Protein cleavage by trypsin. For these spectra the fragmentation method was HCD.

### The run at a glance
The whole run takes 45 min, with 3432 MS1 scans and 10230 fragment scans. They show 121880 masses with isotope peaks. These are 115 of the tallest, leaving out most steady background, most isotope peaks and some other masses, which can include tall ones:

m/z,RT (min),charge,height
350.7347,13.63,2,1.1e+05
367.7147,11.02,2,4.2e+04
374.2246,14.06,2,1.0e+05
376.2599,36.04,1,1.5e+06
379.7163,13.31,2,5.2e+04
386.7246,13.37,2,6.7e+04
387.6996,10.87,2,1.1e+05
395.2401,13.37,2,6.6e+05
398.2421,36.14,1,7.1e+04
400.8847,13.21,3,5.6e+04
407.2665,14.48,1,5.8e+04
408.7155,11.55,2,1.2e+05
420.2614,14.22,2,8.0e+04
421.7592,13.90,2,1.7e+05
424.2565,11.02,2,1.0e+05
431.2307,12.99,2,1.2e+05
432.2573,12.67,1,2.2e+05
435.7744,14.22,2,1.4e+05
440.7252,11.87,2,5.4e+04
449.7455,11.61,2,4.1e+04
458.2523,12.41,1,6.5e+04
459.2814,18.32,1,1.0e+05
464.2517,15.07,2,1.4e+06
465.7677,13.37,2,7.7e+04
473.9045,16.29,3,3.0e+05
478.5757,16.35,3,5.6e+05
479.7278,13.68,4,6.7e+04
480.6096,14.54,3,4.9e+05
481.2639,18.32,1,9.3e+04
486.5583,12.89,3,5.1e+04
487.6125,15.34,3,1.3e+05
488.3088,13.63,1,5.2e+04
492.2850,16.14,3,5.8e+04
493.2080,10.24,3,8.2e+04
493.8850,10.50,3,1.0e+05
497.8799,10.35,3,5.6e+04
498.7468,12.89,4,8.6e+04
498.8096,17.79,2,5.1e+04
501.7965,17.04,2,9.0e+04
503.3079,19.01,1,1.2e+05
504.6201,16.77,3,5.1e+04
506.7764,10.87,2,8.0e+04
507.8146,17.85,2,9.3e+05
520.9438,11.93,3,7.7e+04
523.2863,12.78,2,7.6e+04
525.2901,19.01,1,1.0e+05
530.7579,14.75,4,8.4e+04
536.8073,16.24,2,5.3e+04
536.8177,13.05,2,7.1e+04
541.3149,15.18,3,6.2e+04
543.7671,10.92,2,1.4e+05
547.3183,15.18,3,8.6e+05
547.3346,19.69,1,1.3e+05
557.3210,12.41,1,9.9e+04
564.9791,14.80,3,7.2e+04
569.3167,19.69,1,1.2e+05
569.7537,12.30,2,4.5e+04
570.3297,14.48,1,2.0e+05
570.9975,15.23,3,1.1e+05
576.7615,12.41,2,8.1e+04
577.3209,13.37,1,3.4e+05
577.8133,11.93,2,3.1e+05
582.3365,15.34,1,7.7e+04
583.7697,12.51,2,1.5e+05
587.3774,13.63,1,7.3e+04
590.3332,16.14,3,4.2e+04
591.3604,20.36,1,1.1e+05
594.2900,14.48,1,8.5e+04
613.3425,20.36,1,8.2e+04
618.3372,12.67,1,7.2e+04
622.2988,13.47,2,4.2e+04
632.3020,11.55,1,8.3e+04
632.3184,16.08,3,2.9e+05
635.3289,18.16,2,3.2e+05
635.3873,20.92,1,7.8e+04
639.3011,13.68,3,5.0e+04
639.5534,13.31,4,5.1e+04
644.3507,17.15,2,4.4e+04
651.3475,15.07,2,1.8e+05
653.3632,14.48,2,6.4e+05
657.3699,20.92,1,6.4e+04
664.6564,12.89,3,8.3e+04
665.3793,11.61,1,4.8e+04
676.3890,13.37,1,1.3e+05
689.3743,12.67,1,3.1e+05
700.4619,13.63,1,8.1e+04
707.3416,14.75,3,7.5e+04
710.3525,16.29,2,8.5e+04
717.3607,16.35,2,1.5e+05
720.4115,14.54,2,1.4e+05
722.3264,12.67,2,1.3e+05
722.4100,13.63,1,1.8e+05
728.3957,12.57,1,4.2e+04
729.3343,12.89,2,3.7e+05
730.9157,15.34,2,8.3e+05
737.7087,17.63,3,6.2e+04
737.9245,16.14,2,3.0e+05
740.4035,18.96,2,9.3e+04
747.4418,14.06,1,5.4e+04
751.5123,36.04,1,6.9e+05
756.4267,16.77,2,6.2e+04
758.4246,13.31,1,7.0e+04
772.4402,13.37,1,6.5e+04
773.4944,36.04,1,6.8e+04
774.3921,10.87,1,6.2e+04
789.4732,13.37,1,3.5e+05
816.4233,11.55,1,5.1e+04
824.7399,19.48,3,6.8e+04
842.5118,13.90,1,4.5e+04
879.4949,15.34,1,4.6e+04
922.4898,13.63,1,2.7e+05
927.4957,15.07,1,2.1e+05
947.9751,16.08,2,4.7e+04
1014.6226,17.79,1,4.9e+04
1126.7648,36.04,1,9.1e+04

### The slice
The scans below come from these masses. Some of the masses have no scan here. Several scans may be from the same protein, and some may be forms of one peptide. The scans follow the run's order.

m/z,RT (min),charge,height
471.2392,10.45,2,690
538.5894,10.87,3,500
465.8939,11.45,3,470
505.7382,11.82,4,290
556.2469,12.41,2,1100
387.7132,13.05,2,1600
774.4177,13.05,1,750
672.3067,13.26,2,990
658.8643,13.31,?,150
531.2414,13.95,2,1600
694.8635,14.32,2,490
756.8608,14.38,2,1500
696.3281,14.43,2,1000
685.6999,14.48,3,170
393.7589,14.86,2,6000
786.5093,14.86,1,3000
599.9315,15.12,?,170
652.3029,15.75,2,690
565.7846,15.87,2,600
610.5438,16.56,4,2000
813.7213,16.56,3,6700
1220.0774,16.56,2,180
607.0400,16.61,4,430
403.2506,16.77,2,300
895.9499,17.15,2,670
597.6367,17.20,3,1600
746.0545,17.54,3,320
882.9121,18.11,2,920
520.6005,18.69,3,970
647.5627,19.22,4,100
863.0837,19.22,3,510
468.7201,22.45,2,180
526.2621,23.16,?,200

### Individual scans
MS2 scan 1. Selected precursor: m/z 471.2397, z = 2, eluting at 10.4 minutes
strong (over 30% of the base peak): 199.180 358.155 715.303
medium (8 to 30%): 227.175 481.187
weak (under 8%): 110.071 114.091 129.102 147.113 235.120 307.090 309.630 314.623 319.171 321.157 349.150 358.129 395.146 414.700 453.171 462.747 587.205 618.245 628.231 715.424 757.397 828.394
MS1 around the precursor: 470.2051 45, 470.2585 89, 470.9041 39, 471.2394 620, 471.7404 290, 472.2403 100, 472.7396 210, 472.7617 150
Fragment ions:
147.113 y1 +K
321.157 y2 +C(pam)
481.187 y3 +C(cam)
618.245 y4 +H
309.630 y4^2
715.303 y5 +P
358.155 y5^2
828.394 y6 +I
414.700 y6^2
227.175 b2 +II
129.102 y1-18
199.180 a2
235.120 int(PH)
110.071 immonium H
Candidates:
  IIPHC(cam)C(pam)K	90%

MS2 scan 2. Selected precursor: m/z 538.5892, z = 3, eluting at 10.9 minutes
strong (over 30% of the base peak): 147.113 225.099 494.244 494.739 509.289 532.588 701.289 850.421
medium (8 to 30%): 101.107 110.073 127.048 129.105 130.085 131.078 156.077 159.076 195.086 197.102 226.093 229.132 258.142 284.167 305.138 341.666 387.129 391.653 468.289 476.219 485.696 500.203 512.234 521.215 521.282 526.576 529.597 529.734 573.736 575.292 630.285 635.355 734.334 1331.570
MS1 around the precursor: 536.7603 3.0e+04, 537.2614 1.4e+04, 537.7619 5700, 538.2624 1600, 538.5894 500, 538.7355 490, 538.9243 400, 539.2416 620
Fragment ions:
147.113 y1 +K
284.167 y2 +H
468.289 y4 +LA
159.076 b2 +TG
500.203 b8^2
573.736 b9^2 +F
630.285 b10^2 +L
734.334 b12^2 +AH
130.085 y1-17
532.588 precursor-18^3
101.107 immonium K
110.073 immonium H
Candidates:
  TGE(me)ERHDC(cam)FLAHK	25%
  TGEER(me)HDC(cam)FLAHK	20%
  TGEERHD(me)C(cam)FLAHK	20%
  TGEE(me)RHDC(cam)FLAHK	20%
The peaks do not settle the modification site.

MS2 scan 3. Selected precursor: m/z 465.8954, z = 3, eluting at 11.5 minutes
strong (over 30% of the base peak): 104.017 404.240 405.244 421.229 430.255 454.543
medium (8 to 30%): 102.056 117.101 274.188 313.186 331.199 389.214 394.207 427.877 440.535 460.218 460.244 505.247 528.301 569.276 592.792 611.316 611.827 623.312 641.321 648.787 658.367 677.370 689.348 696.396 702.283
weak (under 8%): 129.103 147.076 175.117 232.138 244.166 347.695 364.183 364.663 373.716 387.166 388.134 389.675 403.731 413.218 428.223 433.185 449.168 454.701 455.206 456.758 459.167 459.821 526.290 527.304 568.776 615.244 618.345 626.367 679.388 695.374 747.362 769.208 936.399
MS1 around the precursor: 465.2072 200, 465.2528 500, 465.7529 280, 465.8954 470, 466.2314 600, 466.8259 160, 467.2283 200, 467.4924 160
Fragment ions:
244.166 y2 +PK
331.199 y3 +S
505.247 y4 +C(pam)
747.362 y6 +EL
592.792 y10^2
641.321 y11^2 +P
389.675 b7^2
129.103 y1-18
313.186 y3-18
460.218 precursor-17^3
102.056 immonium E
Candidates:
  NPSHVNELC(pam)SPK	40%

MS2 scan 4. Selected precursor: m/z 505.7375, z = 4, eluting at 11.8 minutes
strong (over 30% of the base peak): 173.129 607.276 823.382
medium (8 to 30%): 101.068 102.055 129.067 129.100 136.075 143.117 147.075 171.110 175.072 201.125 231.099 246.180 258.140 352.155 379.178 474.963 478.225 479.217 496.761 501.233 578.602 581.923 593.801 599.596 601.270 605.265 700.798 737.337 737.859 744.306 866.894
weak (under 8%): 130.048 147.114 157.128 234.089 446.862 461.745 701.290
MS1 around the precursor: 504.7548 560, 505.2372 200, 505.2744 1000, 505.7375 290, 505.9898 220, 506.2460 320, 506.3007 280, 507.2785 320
Fragment ions: no ion series assigned
Candidates: unknown

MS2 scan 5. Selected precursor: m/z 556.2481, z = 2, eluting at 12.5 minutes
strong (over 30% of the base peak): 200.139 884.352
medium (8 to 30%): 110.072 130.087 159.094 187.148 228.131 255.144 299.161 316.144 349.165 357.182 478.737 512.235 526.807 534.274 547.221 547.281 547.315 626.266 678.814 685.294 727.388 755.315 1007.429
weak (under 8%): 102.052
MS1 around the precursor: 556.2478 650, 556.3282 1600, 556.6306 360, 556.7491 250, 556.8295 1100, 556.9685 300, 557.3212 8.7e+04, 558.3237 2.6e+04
Fragment ions:
349.165 y2 +C(cam)R(me)
512.235 y3 +Y
626.266 y4 +N
755.315 y5 +E
884.352 y6 +E
228.131 b2 +NL
357.182 b3 +E
200.139 a2
Candidates:
  NLEENYC(cam)R(me)	85%

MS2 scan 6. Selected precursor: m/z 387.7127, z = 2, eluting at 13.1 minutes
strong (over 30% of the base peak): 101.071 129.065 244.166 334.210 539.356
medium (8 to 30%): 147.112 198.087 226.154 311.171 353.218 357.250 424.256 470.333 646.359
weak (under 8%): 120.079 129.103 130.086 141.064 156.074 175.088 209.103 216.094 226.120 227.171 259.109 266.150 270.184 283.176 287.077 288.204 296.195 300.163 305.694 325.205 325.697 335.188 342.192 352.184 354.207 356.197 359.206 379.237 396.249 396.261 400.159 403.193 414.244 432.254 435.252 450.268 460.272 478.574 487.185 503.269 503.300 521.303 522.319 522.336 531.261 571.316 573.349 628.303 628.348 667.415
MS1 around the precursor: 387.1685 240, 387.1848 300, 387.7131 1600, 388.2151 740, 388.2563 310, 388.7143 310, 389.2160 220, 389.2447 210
Fragment ions:
147.112 y1 +K
244.166 y2 +P
646.359 y6
226.120 b2 +QP
531.261 b5 +GFT
628.303 b6 +P
129.103 y1-18
130.086 y1-17
226.154 y2-18
266.150 y5-18^2
628.348 y6-18
101.071 a1
120.079 immonium F
Candidates:
  QPGFTPK	85%

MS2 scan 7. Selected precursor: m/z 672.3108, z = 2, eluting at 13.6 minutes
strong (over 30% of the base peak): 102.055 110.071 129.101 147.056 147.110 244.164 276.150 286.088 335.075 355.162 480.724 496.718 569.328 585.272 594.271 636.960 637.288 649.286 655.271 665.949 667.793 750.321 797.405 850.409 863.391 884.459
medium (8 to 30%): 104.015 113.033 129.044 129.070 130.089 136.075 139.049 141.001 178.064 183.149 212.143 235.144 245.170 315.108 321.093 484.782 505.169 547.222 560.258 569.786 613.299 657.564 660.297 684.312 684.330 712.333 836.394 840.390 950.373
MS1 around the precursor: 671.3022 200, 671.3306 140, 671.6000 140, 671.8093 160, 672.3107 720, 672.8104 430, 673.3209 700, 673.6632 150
Fragment ions:
147.110 y1 +K
684.312 y6
797.405 y7 +I
594.271 y10^2 +C(pam)ES
547.222 b5
660.297 b6 +I
585.272 y10-18^2
129.101 a2
102.055 immonium E
136.075 immonium Y
Candidates:
  GVC(pam)ESISGTYEK	25%

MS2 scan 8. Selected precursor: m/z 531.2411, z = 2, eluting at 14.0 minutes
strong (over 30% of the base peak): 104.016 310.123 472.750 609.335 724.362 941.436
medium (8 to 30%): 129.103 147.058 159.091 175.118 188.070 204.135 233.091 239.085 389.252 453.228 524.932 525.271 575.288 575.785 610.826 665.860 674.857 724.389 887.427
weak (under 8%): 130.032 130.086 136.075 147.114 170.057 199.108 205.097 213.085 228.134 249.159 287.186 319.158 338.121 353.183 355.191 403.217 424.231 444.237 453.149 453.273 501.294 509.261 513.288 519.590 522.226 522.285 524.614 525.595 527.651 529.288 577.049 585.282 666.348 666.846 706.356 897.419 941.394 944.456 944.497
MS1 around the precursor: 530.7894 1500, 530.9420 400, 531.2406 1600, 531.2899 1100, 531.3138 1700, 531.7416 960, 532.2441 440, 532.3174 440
Fragment ions:
175.118 y1 +R
389.252 y3 +TL
609.335 y5 +GY
724.362 y6 +D
887.427 y7 +Y
338.121 b2 +C(pam)Y
453.149 b3 +D
706.356 y6-18
147.058 a1
310.123 a2
522.226 precursor-18^2
136.075 immonium Y
Candidates:
  C(pam)YDGYTLR	90%

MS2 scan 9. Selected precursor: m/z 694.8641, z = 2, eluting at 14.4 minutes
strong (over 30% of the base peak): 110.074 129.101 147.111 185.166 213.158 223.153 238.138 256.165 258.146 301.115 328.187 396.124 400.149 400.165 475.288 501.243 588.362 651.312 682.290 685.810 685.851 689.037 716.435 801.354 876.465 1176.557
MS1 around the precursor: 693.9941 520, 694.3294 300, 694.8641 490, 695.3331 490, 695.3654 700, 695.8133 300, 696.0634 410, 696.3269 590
Fragment ions:
147.111 y1 +K
475.288 y4 +SLQ
588.362 y5 +I
716.435 y6 +Q
876.465 y7 +C(cam)
1176.557 y10 +DGQ
213.158 b2 +LV
328.187 b3 +D
801.354 b7
129.101 y1-18
258.146 y2-17
185.166 a2
685.851 precursor-18^2
301.115 int(DGQ)
Candidates:
  LVDGQC(cam)QISLQK	99%

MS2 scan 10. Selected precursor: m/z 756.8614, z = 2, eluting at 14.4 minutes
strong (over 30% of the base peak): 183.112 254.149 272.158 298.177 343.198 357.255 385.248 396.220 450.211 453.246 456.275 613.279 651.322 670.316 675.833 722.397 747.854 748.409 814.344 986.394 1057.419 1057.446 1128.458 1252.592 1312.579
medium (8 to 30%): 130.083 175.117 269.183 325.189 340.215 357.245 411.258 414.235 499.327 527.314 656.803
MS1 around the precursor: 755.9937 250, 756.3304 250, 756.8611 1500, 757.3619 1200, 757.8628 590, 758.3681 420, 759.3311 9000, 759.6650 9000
Fragment ions:
175.117 y1 +R
450.211 y3 +TC(pam)
613.279 y4 +Y
814.344 y7 +GSG
986.394 y9 +GD
1057.446 y10 +A
1128.458 y11 +A
1312.579 y13 +AL
656.803 y13^2
272.158 b3 +LSA
385.248 b4 +L
456.275 b5 +A
527.314 b6 +A
183.112 b2-18
254.149 b3-18
357.245 a4
747.854 precursor-18^2
343.198 int(SALA)
Candidates:
  LSALAAGDGSGYTC(pam)R	70%

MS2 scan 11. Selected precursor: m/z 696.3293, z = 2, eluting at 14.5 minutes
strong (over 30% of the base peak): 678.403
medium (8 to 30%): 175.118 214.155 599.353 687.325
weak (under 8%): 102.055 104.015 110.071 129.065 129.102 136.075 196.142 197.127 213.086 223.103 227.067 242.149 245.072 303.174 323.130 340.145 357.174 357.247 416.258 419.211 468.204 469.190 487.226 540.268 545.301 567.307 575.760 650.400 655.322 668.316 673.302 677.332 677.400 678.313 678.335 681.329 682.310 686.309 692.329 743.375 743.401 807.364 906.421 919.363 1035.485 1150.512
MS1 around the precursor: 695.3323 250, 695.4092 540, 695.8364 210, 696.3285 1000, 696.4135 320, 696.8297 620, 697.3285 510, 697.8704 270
Fragment ions:
175.118 y1 +R
303.174 y2 +Q
416.258 y3 +L
545.301 y4 +E
692.329 y5 +M(ox)
807.364 y6 +D
906.421 y7 +V
1035.485 y8 +E
1150.512 y9 +D
575.760 y9^2
242.149 b2 +QI
357.174 b3 +D
340.145 b3-17
468.204 b4-18
469.190 b4-17
682.310 b6-18
214.155 a2
687.325 precursor-18^2
102.055 immonium E
Candidates:
  QIDEVDM(ox)ELQR	99%

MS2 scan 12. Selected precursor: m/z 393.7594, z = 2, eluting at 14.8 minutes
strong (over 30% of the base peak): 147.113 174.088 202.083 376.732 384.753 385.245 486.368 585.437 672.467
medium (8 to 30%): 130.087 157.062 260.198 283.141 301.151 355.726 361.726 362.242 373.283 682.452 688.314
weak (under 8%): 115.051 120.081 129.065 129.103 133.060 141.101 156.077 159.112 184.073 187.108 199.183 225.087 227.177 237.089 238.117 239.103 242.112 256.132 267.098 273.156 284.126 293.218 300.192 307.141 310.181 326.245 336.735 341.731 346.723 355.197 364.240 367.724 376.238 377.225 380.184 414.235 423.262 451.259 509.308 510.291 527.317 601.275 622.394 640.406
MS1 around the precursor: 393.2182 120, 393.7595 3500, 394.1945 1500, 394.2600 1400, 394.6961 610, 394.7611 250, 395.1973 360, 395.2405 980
Fragment ions:
147.113 y1 +K
260.198 y2 +I
373.283 y3 +L
486.368 y4 +L
585.437 y5 +V
293.218 y5^2
672.467 y6 +S
336.735 y6^2
202.083 b2 +NS
301.151 b3 +V
414.235 b4 +L
527.317 b5 +L
640.406 b6 +I
129.103 y1-18
130.087 y1-17
184.073 b2-18
283.141 b3-18
284.126 b3-17
509.308 b5-18
510.291 b5-17
622.394 b6-18
174.088 a2
273.156 a3
384.753 precursor-18^2
385.245 precursor-17^2
159.112 int(SV-28)
187.108 int(SV)
227.177 int(LL)
300.192 int(SVL)
326.245 int(VLL)
Candidates:
  NSVLLIK	99%

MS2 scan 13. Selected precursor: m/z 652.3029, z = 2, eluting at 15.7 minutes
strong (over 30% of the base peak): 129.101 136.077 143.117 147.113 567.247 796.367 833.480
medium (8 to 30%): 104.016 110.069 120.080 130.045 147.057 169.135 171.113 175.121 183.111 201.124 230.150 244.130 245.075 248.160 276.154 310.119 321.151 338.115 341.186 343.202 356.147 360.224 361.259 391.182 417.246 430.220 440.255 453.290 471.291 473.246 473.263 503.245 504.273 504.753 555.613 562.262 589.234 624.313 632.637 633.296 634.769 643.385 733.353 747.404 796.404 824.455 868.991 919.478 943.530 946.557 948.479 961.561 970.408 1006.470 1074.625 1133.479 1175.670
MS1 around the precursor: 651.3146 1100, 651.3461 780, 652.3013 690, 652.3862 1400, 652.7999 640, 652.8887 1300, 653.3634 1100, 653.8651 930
Fragment ions:
147.113 y1 +K
276.154 y2 +E
391.182 y3 +D
504.273 y4 +L
796.367 y6 +YE
970.408 y7 +C(pam)
1133.479 y8 +Y
567.247 y8^2
171.113 b2 +GL
129.101 y1-18
143.117 a2
136.077 immonium Y
Candidates:
  GLYC(pam)YELDEK	90%

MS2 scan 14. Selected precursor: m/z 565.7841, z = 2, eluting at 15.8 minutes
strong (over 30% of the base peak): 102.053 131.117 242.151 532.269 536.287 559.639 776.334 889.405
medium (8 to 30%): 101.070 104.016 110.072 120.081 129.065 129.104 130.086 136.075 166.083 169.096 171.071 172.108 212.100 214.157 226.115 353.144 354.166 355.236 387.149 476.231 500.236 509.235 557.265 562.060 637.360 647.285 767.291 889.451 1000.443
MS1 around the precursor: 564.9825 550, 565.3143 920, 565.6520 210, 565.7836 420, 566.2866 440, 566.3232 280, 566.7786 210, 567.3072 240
Fragment ions:
532.269 y4
647.285 y5 +D
776.334 y6 +E
889.405 y7 +L
509.235 y8^2 +Q
242.151 b2 +IQ
355.236 b3 +L
1000.443 y8-17
500.236 y8-18^2
214.157 a2
557.265 precursor-17^2
101.070 immonium Q
Candidates:
  IQLEDWNGR	99%

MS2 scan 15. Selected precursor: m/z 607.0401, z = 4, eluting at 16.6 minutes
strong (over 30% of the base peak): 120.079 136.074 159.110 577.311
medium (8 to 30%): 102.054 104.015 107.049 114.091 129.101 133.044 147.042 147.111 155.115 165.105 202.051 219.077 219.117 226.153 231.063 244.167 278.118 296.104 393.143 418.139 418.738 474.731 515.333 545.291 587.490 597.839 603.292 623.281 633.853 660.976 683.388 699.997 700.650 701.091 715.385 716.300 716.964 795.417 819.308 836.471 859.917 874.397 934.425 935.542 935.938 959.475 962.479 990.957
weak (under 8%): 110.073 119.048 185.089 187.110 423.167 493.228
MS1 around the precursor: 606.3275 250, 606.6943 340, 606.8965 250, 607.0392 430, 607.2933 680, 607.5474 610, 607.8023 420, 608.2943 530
Fragment ions:
515.333 y5
836.471 y8 +PSH
418.738 y8^2
935.542 y9 +V
577.311 y11^2 +AM(ox)
633.853 y12^2 +L
715.385 y13^2 +Y
859.917 y15^2 +EC(cam)
187.110 b2 +SV
683.388 y13-64^2
819.308 b7-17
159.110 a2
393.143 int(DNY)
418.139 int(QEC(cam))
102.054 immonium E
110.073 immonium H
133.044 immonium C(cam)
136.074 immonium Y
Candidates:
  SVDNYQEC(cam)YLAM(ox)VPSHAVVAR	90%

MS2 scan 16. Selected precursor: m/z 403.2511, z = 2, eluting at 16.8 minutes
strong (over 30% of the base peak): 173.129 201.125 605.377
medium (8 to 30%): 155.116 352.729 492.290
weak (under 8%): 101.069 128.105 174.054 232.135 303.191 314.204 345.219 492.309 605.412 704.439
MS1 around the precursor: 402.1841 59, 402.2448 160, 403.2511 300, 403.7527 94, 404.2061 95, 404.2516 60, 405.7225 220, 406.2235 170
Fragment ions:
232.135 y2 +GR
345.219 y3 +L
492.290 y4 +F
605.377 y5 +L
303.191 y5^2
704.439 y6 +V
352.729 y6^2
201.125 b2 +TV
314.204 b3 +L
173.129 a2
Candidates:
  TVLFLGR	95%

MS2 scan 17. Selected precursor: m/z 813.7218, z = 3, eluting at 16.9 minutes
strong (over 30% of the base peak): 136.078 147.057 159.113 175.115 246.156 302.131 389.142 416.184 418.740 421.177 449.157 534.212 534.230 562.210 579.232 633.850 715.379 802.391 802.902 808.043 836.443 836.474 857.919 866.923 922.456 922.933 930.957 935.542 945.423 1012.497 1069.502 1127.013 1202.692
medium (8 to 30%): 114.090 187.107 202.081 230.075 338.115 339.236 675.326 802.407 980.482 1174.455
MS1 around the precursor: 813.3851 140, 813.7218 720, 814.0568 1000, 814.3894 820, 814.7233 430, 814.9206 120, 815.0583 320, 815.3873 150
Compared with scan 15, the neutral mass is about 14.01 Da heavier. Shared peaks include that scan's b2, y8, y8^2, y9, y12^2 and y13^2. Shifted by that mass, divided by the ion's charge: that scan's y15^2 to 866.923.
Fragment ions:
175.115 y1 +R
246.156 y2 +A
836.474 y8
418.740 y8^2
935.542 y9 +V
633.850 y12^2 +LAM(ox)
715.379 y13^2 +Y
866.923 y15^2 +E(me)C(cam)
930.957 y16^2 +Q
1012.497 y17^2 +Y
1069.502 y18^2 +N
1127.013 y19^2 +D
187.107 b2 +SV
302.131 b3 +D
416.184 b4 +N
579.232 b5 +Y
1202.692 y12-64
857.919 y15-18^2
922.456 y16-17^2
980.482 y17-64^2
562.210 b5-17
159.113 a2
808.043 precursor-17^3
202.081 int(DN-28)
230.075 int(DN)
136.078 immonium Y
Candidates:
  SVDNYQE(me)C(cam)YLAM(ox)VPSHAVVAR	85%

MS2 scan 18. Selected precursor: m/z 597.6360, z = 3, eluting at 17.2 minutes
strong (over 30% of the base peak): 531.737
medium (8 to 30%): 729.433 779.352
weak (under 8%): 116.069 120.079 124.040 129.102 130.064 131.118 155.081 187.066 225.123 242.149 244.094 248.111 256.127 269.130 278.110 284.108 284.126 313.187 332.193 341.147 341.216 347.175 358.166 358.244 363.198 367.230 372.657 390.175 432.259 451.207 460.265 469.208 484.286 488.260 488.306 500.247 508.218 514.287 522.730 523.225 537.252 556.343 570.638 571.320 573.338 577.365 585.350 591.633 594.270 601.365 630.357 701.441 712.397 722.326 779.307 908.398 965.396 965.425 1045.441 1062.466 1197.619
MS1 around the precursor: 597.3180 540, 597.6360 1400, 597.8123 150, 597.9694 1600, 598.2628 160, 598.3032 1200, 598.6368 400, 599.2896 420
Fragment ions:
363.198 y3 +TSR
537.252 y4 +C(pam)
269.130 y4^2
594.270 y5 +G
722.326 y6 +Q
779.352 y7 +G
390.175 y7^2
908.398 y8 +E
965.396 y9 +G
1062.466 y10 +P
531.737 y10^2
242.149 b2 +LQ
313.187 b3 +A
573.338 b5 +FL
630.357 b6 +G
729.433 b7 +V
1197.619 b12
1045.441 y10-17
522.730 y10-18^2
523.225 y10-17^2
225.123 b2-17
712.397 b7-17
701.441 a7
591.633 precursor-18^3
155.081 int(PG)
244.094 int(GEG)
284.126 int(PGE)
341.147 int(PGEG)
347.175 int(QAF)
469.208 int(PGEGQ)
120.079 immonium F
Candidates:
  LQAFLGVPGEGQGC(pam)TSR	90%

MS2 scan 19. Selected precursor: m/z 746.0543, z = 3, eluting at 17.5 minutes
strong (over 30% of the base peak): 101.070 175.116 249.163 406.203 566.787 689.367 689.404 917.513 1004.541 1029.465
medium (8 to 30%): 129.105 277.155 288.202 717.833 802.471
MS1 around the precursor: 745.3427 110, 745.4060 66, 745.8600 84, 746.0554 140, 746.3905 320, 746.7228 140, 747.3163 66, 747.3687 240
Fragment ions:
175.116 y1 +R
288.202 y2 +L
689.404 y6
802.471 y7 +L
917.513 y8 +D
1004.541 y9 +S
277.155 b2 +LY
406.203 b3 +E
717.833 b13^2
249.163 a2
101.070 immonium Q
Candidates:
  LYEKDSAPNTLSDLTTQALR	90%

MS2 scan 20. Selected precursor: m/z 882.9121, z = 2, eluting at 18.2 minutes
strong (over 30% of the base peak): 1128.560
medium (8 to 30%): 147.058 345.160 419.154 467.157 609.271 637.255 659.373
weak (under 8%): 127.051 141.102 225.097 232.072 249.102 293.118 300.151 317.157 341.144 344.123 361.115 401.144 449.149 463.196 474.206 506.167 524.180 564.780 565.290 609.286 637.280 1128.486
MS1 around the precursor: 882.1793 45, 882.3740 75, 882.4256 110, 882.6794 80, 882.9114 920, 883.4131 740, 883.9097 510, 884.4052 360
Fragment ions:
659.373 y5
1128.560 y10
564.780 y10^2
293.118 b2 +EY
467.157 b3 +C(pam)
524.180 b4 +G
637.255 b5 +I
449.149 b3-18
506.167 b4-18
609.271 a5
232.072 int(C(pam)G)
345.160 int(C(pam)GI)
Candidates:
  EYC(pam)GIPGEADEELLR	40%

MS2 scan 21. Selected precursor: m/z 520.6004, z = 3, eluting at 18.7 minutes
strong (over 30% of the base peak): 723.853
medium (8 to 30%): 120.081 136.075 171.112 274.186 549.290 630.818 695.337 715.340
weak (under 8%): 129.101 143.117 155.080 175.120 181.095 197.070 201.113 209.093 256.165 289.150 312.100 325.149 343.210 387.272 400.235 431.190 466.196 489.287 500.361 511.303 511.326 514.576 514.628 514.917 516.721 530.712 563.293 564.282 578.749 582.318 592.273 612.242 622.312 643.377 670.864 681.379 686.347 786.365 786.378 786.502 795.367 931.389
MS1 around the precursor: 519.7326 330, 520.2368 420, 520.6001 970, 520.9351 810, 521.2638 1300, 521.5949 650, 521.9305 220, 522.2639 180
Fragment ions:
175.120 y1 +R
274.186 y2 +V
387.272 y3 +I
500.361 y4 +L
549.290 y9^2
630.818 y10^2 +Y
695.337 y11^2 +E
723.853 y12^2 +G
171.112 b2 +LG
795.367 b7
622.312 y10-17^2
686.347 y11-18^2
715.340 y12-17^2
143.117 a2
514.917 precursor-17^3
120.081 immonium F
136.075 immonium Y
Candidates:
  LGEYGFQNELIVR + a sodium ion in place of a proton (+21.982 Da) (site open)	90%

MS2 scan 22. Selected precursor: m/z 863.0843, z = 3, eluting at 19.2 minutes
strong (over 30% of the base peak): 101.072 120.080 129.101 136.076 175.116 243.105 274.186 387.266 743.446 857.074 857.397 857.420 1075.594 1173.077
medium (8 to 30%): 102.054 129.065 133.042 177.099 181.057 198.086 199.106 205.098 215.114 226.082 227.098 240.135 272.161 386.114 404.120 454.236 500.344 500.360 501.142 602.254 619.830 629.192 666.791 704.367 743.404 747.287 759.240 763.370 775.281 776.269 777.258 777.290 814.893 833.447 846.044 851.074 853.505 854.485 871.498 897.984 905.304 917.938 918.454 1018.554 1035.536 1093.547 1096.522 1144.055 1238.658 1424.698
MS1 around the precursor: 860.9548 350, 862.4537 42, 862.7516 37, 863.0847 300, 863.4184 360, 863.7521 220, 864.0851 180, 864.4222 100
Compared with scan 21, the neutral mass is about 1027.45 Da heavier. Shared peaks include scan 21's y1, y2, y3 and y4.
Fragment ions:
175.116 y1 +R
274.186 y2 +V
387.266 y3 +I
500.360 y4 +L
743.446 y6 +NE
871.498 y7 +Q
1018.554 y8 +F
1075.594 y9 +G
1238.658 y10 +Y
619.830 y10^2
1424.698 y12 +GE
833.447 y14^2 +KL
897.984 y15^2 +E
1035.536 y17^2 +QF
1173.077 y19^2 +C(cam)D
243.105 b2 +QN
853.505 y7-18
854.485 y7-17
226.082 b2-17
386.114 b3-17
501.142 b4-17
629.192 b5-17
775.281 b6-18
776.269 b6-17
905.304 b7-17
602.254 b10-17^2
666.791 b11-17^2
101.072 a1
215.114 a2
857.074 precursor-18^3
857.397 precursor-17^3
205.098 int(GF)
404.120 int(C(cam)DQ)
102.054 immonium E
120.080 immonium F
133.042 immonium C(cam)
136.076 immonium Y
Candidates:
  QNC(cam)DQFEKLGEYGFQNELIVR	99%

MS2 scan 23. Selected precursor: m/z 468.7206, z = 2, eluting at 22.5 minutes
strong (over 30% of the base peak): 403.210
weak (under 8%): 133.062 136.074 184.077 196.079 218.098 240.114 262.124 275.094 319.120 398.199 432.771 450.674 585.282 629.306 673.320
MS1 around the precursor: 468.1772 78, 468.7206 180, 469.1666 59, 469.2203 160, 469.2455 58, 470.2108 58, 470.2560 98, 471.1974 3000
Fragment ions: no ion series assigned
Candidates: unidentified

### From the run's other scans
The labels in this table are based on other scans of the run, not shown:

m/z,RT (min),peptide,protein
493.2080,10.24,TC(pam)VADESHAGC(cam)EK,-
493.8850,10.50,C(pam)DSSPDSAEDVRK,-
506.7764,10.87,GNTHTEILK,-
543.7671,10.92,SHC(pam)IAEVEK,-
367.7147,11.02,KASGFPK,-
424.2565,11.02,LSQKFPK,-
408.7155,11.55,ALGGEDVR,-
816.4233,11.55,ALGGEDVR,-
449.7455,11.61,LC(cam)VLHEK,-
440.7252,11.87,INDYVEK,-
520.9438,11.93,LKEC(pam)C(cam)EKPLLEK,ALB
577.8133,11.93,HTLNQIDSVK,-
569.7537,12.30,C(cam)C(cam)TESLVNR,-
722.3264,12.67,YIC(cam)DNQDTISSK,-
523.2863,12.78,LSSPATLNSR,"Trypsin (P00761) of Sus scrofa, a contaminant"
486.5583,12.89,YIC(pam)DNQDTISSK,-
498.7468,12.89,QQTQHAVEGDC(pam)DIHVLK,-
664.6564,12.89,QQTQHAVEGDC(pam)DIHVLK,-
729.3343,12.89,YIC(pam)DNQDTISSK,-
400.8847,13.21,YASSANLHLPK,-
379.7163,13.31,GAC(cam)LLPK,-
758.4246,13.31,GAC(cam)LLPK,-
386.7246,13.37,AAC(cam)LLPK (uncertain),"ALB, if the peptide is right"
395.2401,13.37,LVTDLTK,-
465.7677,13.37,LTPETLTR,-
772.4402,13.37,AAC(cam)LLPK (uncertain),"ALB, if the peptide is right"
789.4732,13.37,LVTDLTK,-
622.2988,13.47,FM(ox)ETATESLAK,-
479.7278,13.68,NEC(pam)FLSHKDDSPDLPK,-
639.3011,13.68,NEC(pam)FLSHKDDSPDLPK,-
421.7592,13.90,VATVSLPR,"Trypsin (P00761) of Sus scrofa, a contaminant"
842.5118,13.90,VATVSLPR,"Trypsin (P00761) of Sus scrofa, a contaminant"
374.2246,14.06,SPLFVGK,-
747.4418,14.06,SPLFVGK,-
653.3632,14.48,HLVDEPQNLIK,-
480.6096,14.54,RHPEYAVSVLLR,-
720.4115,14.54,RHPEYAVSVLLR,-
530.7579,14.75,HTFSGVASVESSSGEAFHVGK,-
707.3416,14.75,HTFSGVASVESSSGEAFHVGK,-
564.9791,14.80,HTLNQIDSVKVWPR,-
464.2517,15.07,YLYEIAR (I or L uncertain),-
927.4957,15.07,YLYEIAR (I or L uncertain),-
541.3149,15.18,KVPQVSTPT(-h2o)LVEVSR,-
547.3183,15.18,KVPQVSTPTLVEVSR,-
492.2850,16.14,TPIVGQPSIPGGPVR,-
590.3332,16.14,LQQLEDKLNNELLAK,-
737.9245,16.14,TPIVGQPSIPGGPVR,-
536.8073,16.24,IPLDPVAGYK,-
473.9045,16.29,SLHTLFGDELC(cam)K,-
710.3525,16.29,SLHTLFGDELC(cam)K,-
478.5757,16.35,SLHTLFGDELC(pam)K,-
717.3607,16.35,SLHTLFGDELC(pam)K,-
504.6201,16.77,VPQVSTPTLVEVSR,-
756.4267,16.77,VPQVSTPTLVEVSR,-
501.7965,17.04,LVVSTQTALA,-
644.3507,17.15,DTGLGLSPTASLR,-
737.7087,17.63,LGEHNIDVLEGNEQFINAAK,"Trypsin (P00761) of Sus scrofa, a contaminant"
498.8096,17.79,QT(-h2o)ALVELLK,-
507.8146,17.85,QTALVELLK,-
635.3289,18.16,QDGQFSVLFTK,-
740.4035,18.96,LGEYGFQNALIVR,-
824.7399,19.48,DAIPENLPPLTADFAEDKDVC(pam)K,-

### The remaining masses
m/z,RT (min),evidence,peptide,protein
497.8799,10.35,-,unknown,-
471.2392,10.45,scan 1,IIPHC(cam)C(pam)K,-
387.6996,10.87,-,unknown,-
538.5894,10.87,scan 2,TGE(me)ERHDC(cam)FLAHK (site uncertain),-
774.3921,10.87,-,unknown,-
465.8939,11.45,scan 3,NPSHVNELC(pam)SPK (only a guess),-
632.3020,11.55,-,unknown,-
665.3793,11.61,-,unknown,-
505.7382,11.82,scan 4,unknown,-
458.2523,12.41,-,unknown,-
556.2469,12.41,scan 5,NLEENYC(cam)R(me),-
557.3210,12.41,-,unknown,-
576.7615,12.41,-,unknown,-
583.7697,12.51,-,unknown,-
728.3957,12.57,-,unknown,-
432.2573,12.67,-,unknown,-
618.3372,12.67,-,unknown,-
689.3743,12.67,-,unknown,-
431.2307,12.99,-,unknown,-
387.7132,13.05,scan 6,QPGFTPK,-
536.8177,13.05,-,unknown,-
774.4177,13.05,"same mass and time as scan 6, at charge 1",QPGFTPK,-
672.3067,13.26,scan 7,GVC(pam)ESISGTYEK (only a guess),-
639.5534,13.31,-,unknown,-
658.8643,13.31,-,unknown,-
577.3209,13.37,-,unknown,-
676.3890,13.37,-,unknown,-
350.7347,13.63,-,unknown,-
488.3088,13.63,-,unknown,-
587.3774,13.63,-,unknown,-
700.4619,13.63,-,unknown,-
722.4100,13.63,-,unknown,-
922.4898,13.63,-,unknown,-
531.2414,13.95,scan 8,C(pam)YDGYTLR,-
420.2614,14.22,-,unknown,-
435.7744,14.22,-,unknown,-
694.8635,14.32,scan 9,LVDGQC(cam)QISLQK,-
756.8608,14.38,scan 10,LSALAAGDGSGYTC(pam)R (uncertain),-
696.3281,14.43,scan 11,QIDEVDM(ox)ELQR,-
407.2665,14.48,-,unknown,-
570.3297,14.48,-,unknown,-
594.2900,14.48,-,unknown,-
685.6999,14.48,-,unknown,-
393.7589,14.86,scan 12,NSVLLIK,-
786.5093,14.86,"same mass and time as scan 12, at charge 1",NSVLLIK,-
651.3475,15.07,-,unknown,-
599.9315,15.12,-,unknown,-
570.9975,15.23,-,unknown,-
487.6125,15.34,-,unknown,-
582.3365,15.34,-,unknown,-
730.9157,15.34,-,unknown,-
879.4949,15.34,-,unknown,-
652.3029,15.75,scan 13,GLYC(pam)YELDEK,-
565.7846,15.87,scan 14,IQLEDWNGR,-
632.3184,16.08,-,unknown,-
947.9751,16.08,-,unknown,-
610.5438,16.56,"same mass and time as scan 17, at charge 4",SVDNYQE(me)C(cam)YLAM(ox)VPSHAVVAR,-
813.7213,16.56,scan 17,SVDNYQE(me)C(cam)YLAM(ox)VPSHAVVAR,-
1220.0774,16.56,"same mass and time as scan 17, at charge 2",SVDNYQE(me)C(cam)YLAM(ox)VPSHAVVAR,-
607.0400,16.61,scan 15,SVDNYQEC(cam)YLAM(ox)VPSHAVVAR,-
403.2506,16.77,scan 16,TVLFLGR,-
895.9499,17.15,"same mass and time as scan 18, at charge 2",LQAFLGVPGEGQGC(pam)TSR,-
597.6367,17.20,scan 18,LQAFLGVPGEGQGC(pam)TSR,-
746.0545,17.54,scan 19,LYEKDSAPNTLSDLTTQALR,-
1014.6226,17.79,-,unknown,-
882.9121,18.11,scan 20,EYC(pam)GIPGEADEELLR (only a guess),-
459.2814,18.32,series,"probably a PEG-type polymer or detergent, one of a series 44.026 Da apart in neutral mass",-
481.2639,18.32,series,"probably a PEG-type polymer or detergent, one of a series 44.026 Da apart in neutral mass",-
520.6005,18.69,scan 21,LGEYGFQNELIVR + a sodium ion in place of a proton (+21.982 Da) (site open),-
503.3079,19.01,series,"probably a PEG-type polymer or detergent, one of a series 44.026 Da apart in neutral mass",-
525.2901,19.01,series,"probably a PEG-type polymer or detergent, one of a series 44.026 Da apart in neutral mass",-
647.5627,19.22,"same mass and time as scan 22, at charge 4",QNC(cam)DQFEKLGEYGFQNELIVR,-
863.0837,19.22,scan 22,QNC(cam)DQFEKLGEYGFQNELIVR,-
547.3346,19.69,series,"probably a PEG-type polymer or detergent, one of a series 44.026 Da apart in neutral mass",-
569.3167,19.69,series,"probably a PEG-type polymer or detergent, one of a series 44.026 Da apart in neutral mass",-
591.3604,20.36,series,"probably a PEG-type polymer or detergent, one of a series 44.026 Da apart in neutral mass",-
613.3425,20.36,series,"probably a PEG-type polymer or detergent, one of a series 44.026 Da apart in neutral mass",-
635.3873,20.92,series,"probably a PEG-type polymer or detergent, one of a series 44.026 Da apart in neutral mass",-
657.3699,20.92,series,"probably a PEG-type polymer or detergent, one of a series 44.026 Da apart in neutral mass",-
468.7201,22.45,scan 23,unknown,-
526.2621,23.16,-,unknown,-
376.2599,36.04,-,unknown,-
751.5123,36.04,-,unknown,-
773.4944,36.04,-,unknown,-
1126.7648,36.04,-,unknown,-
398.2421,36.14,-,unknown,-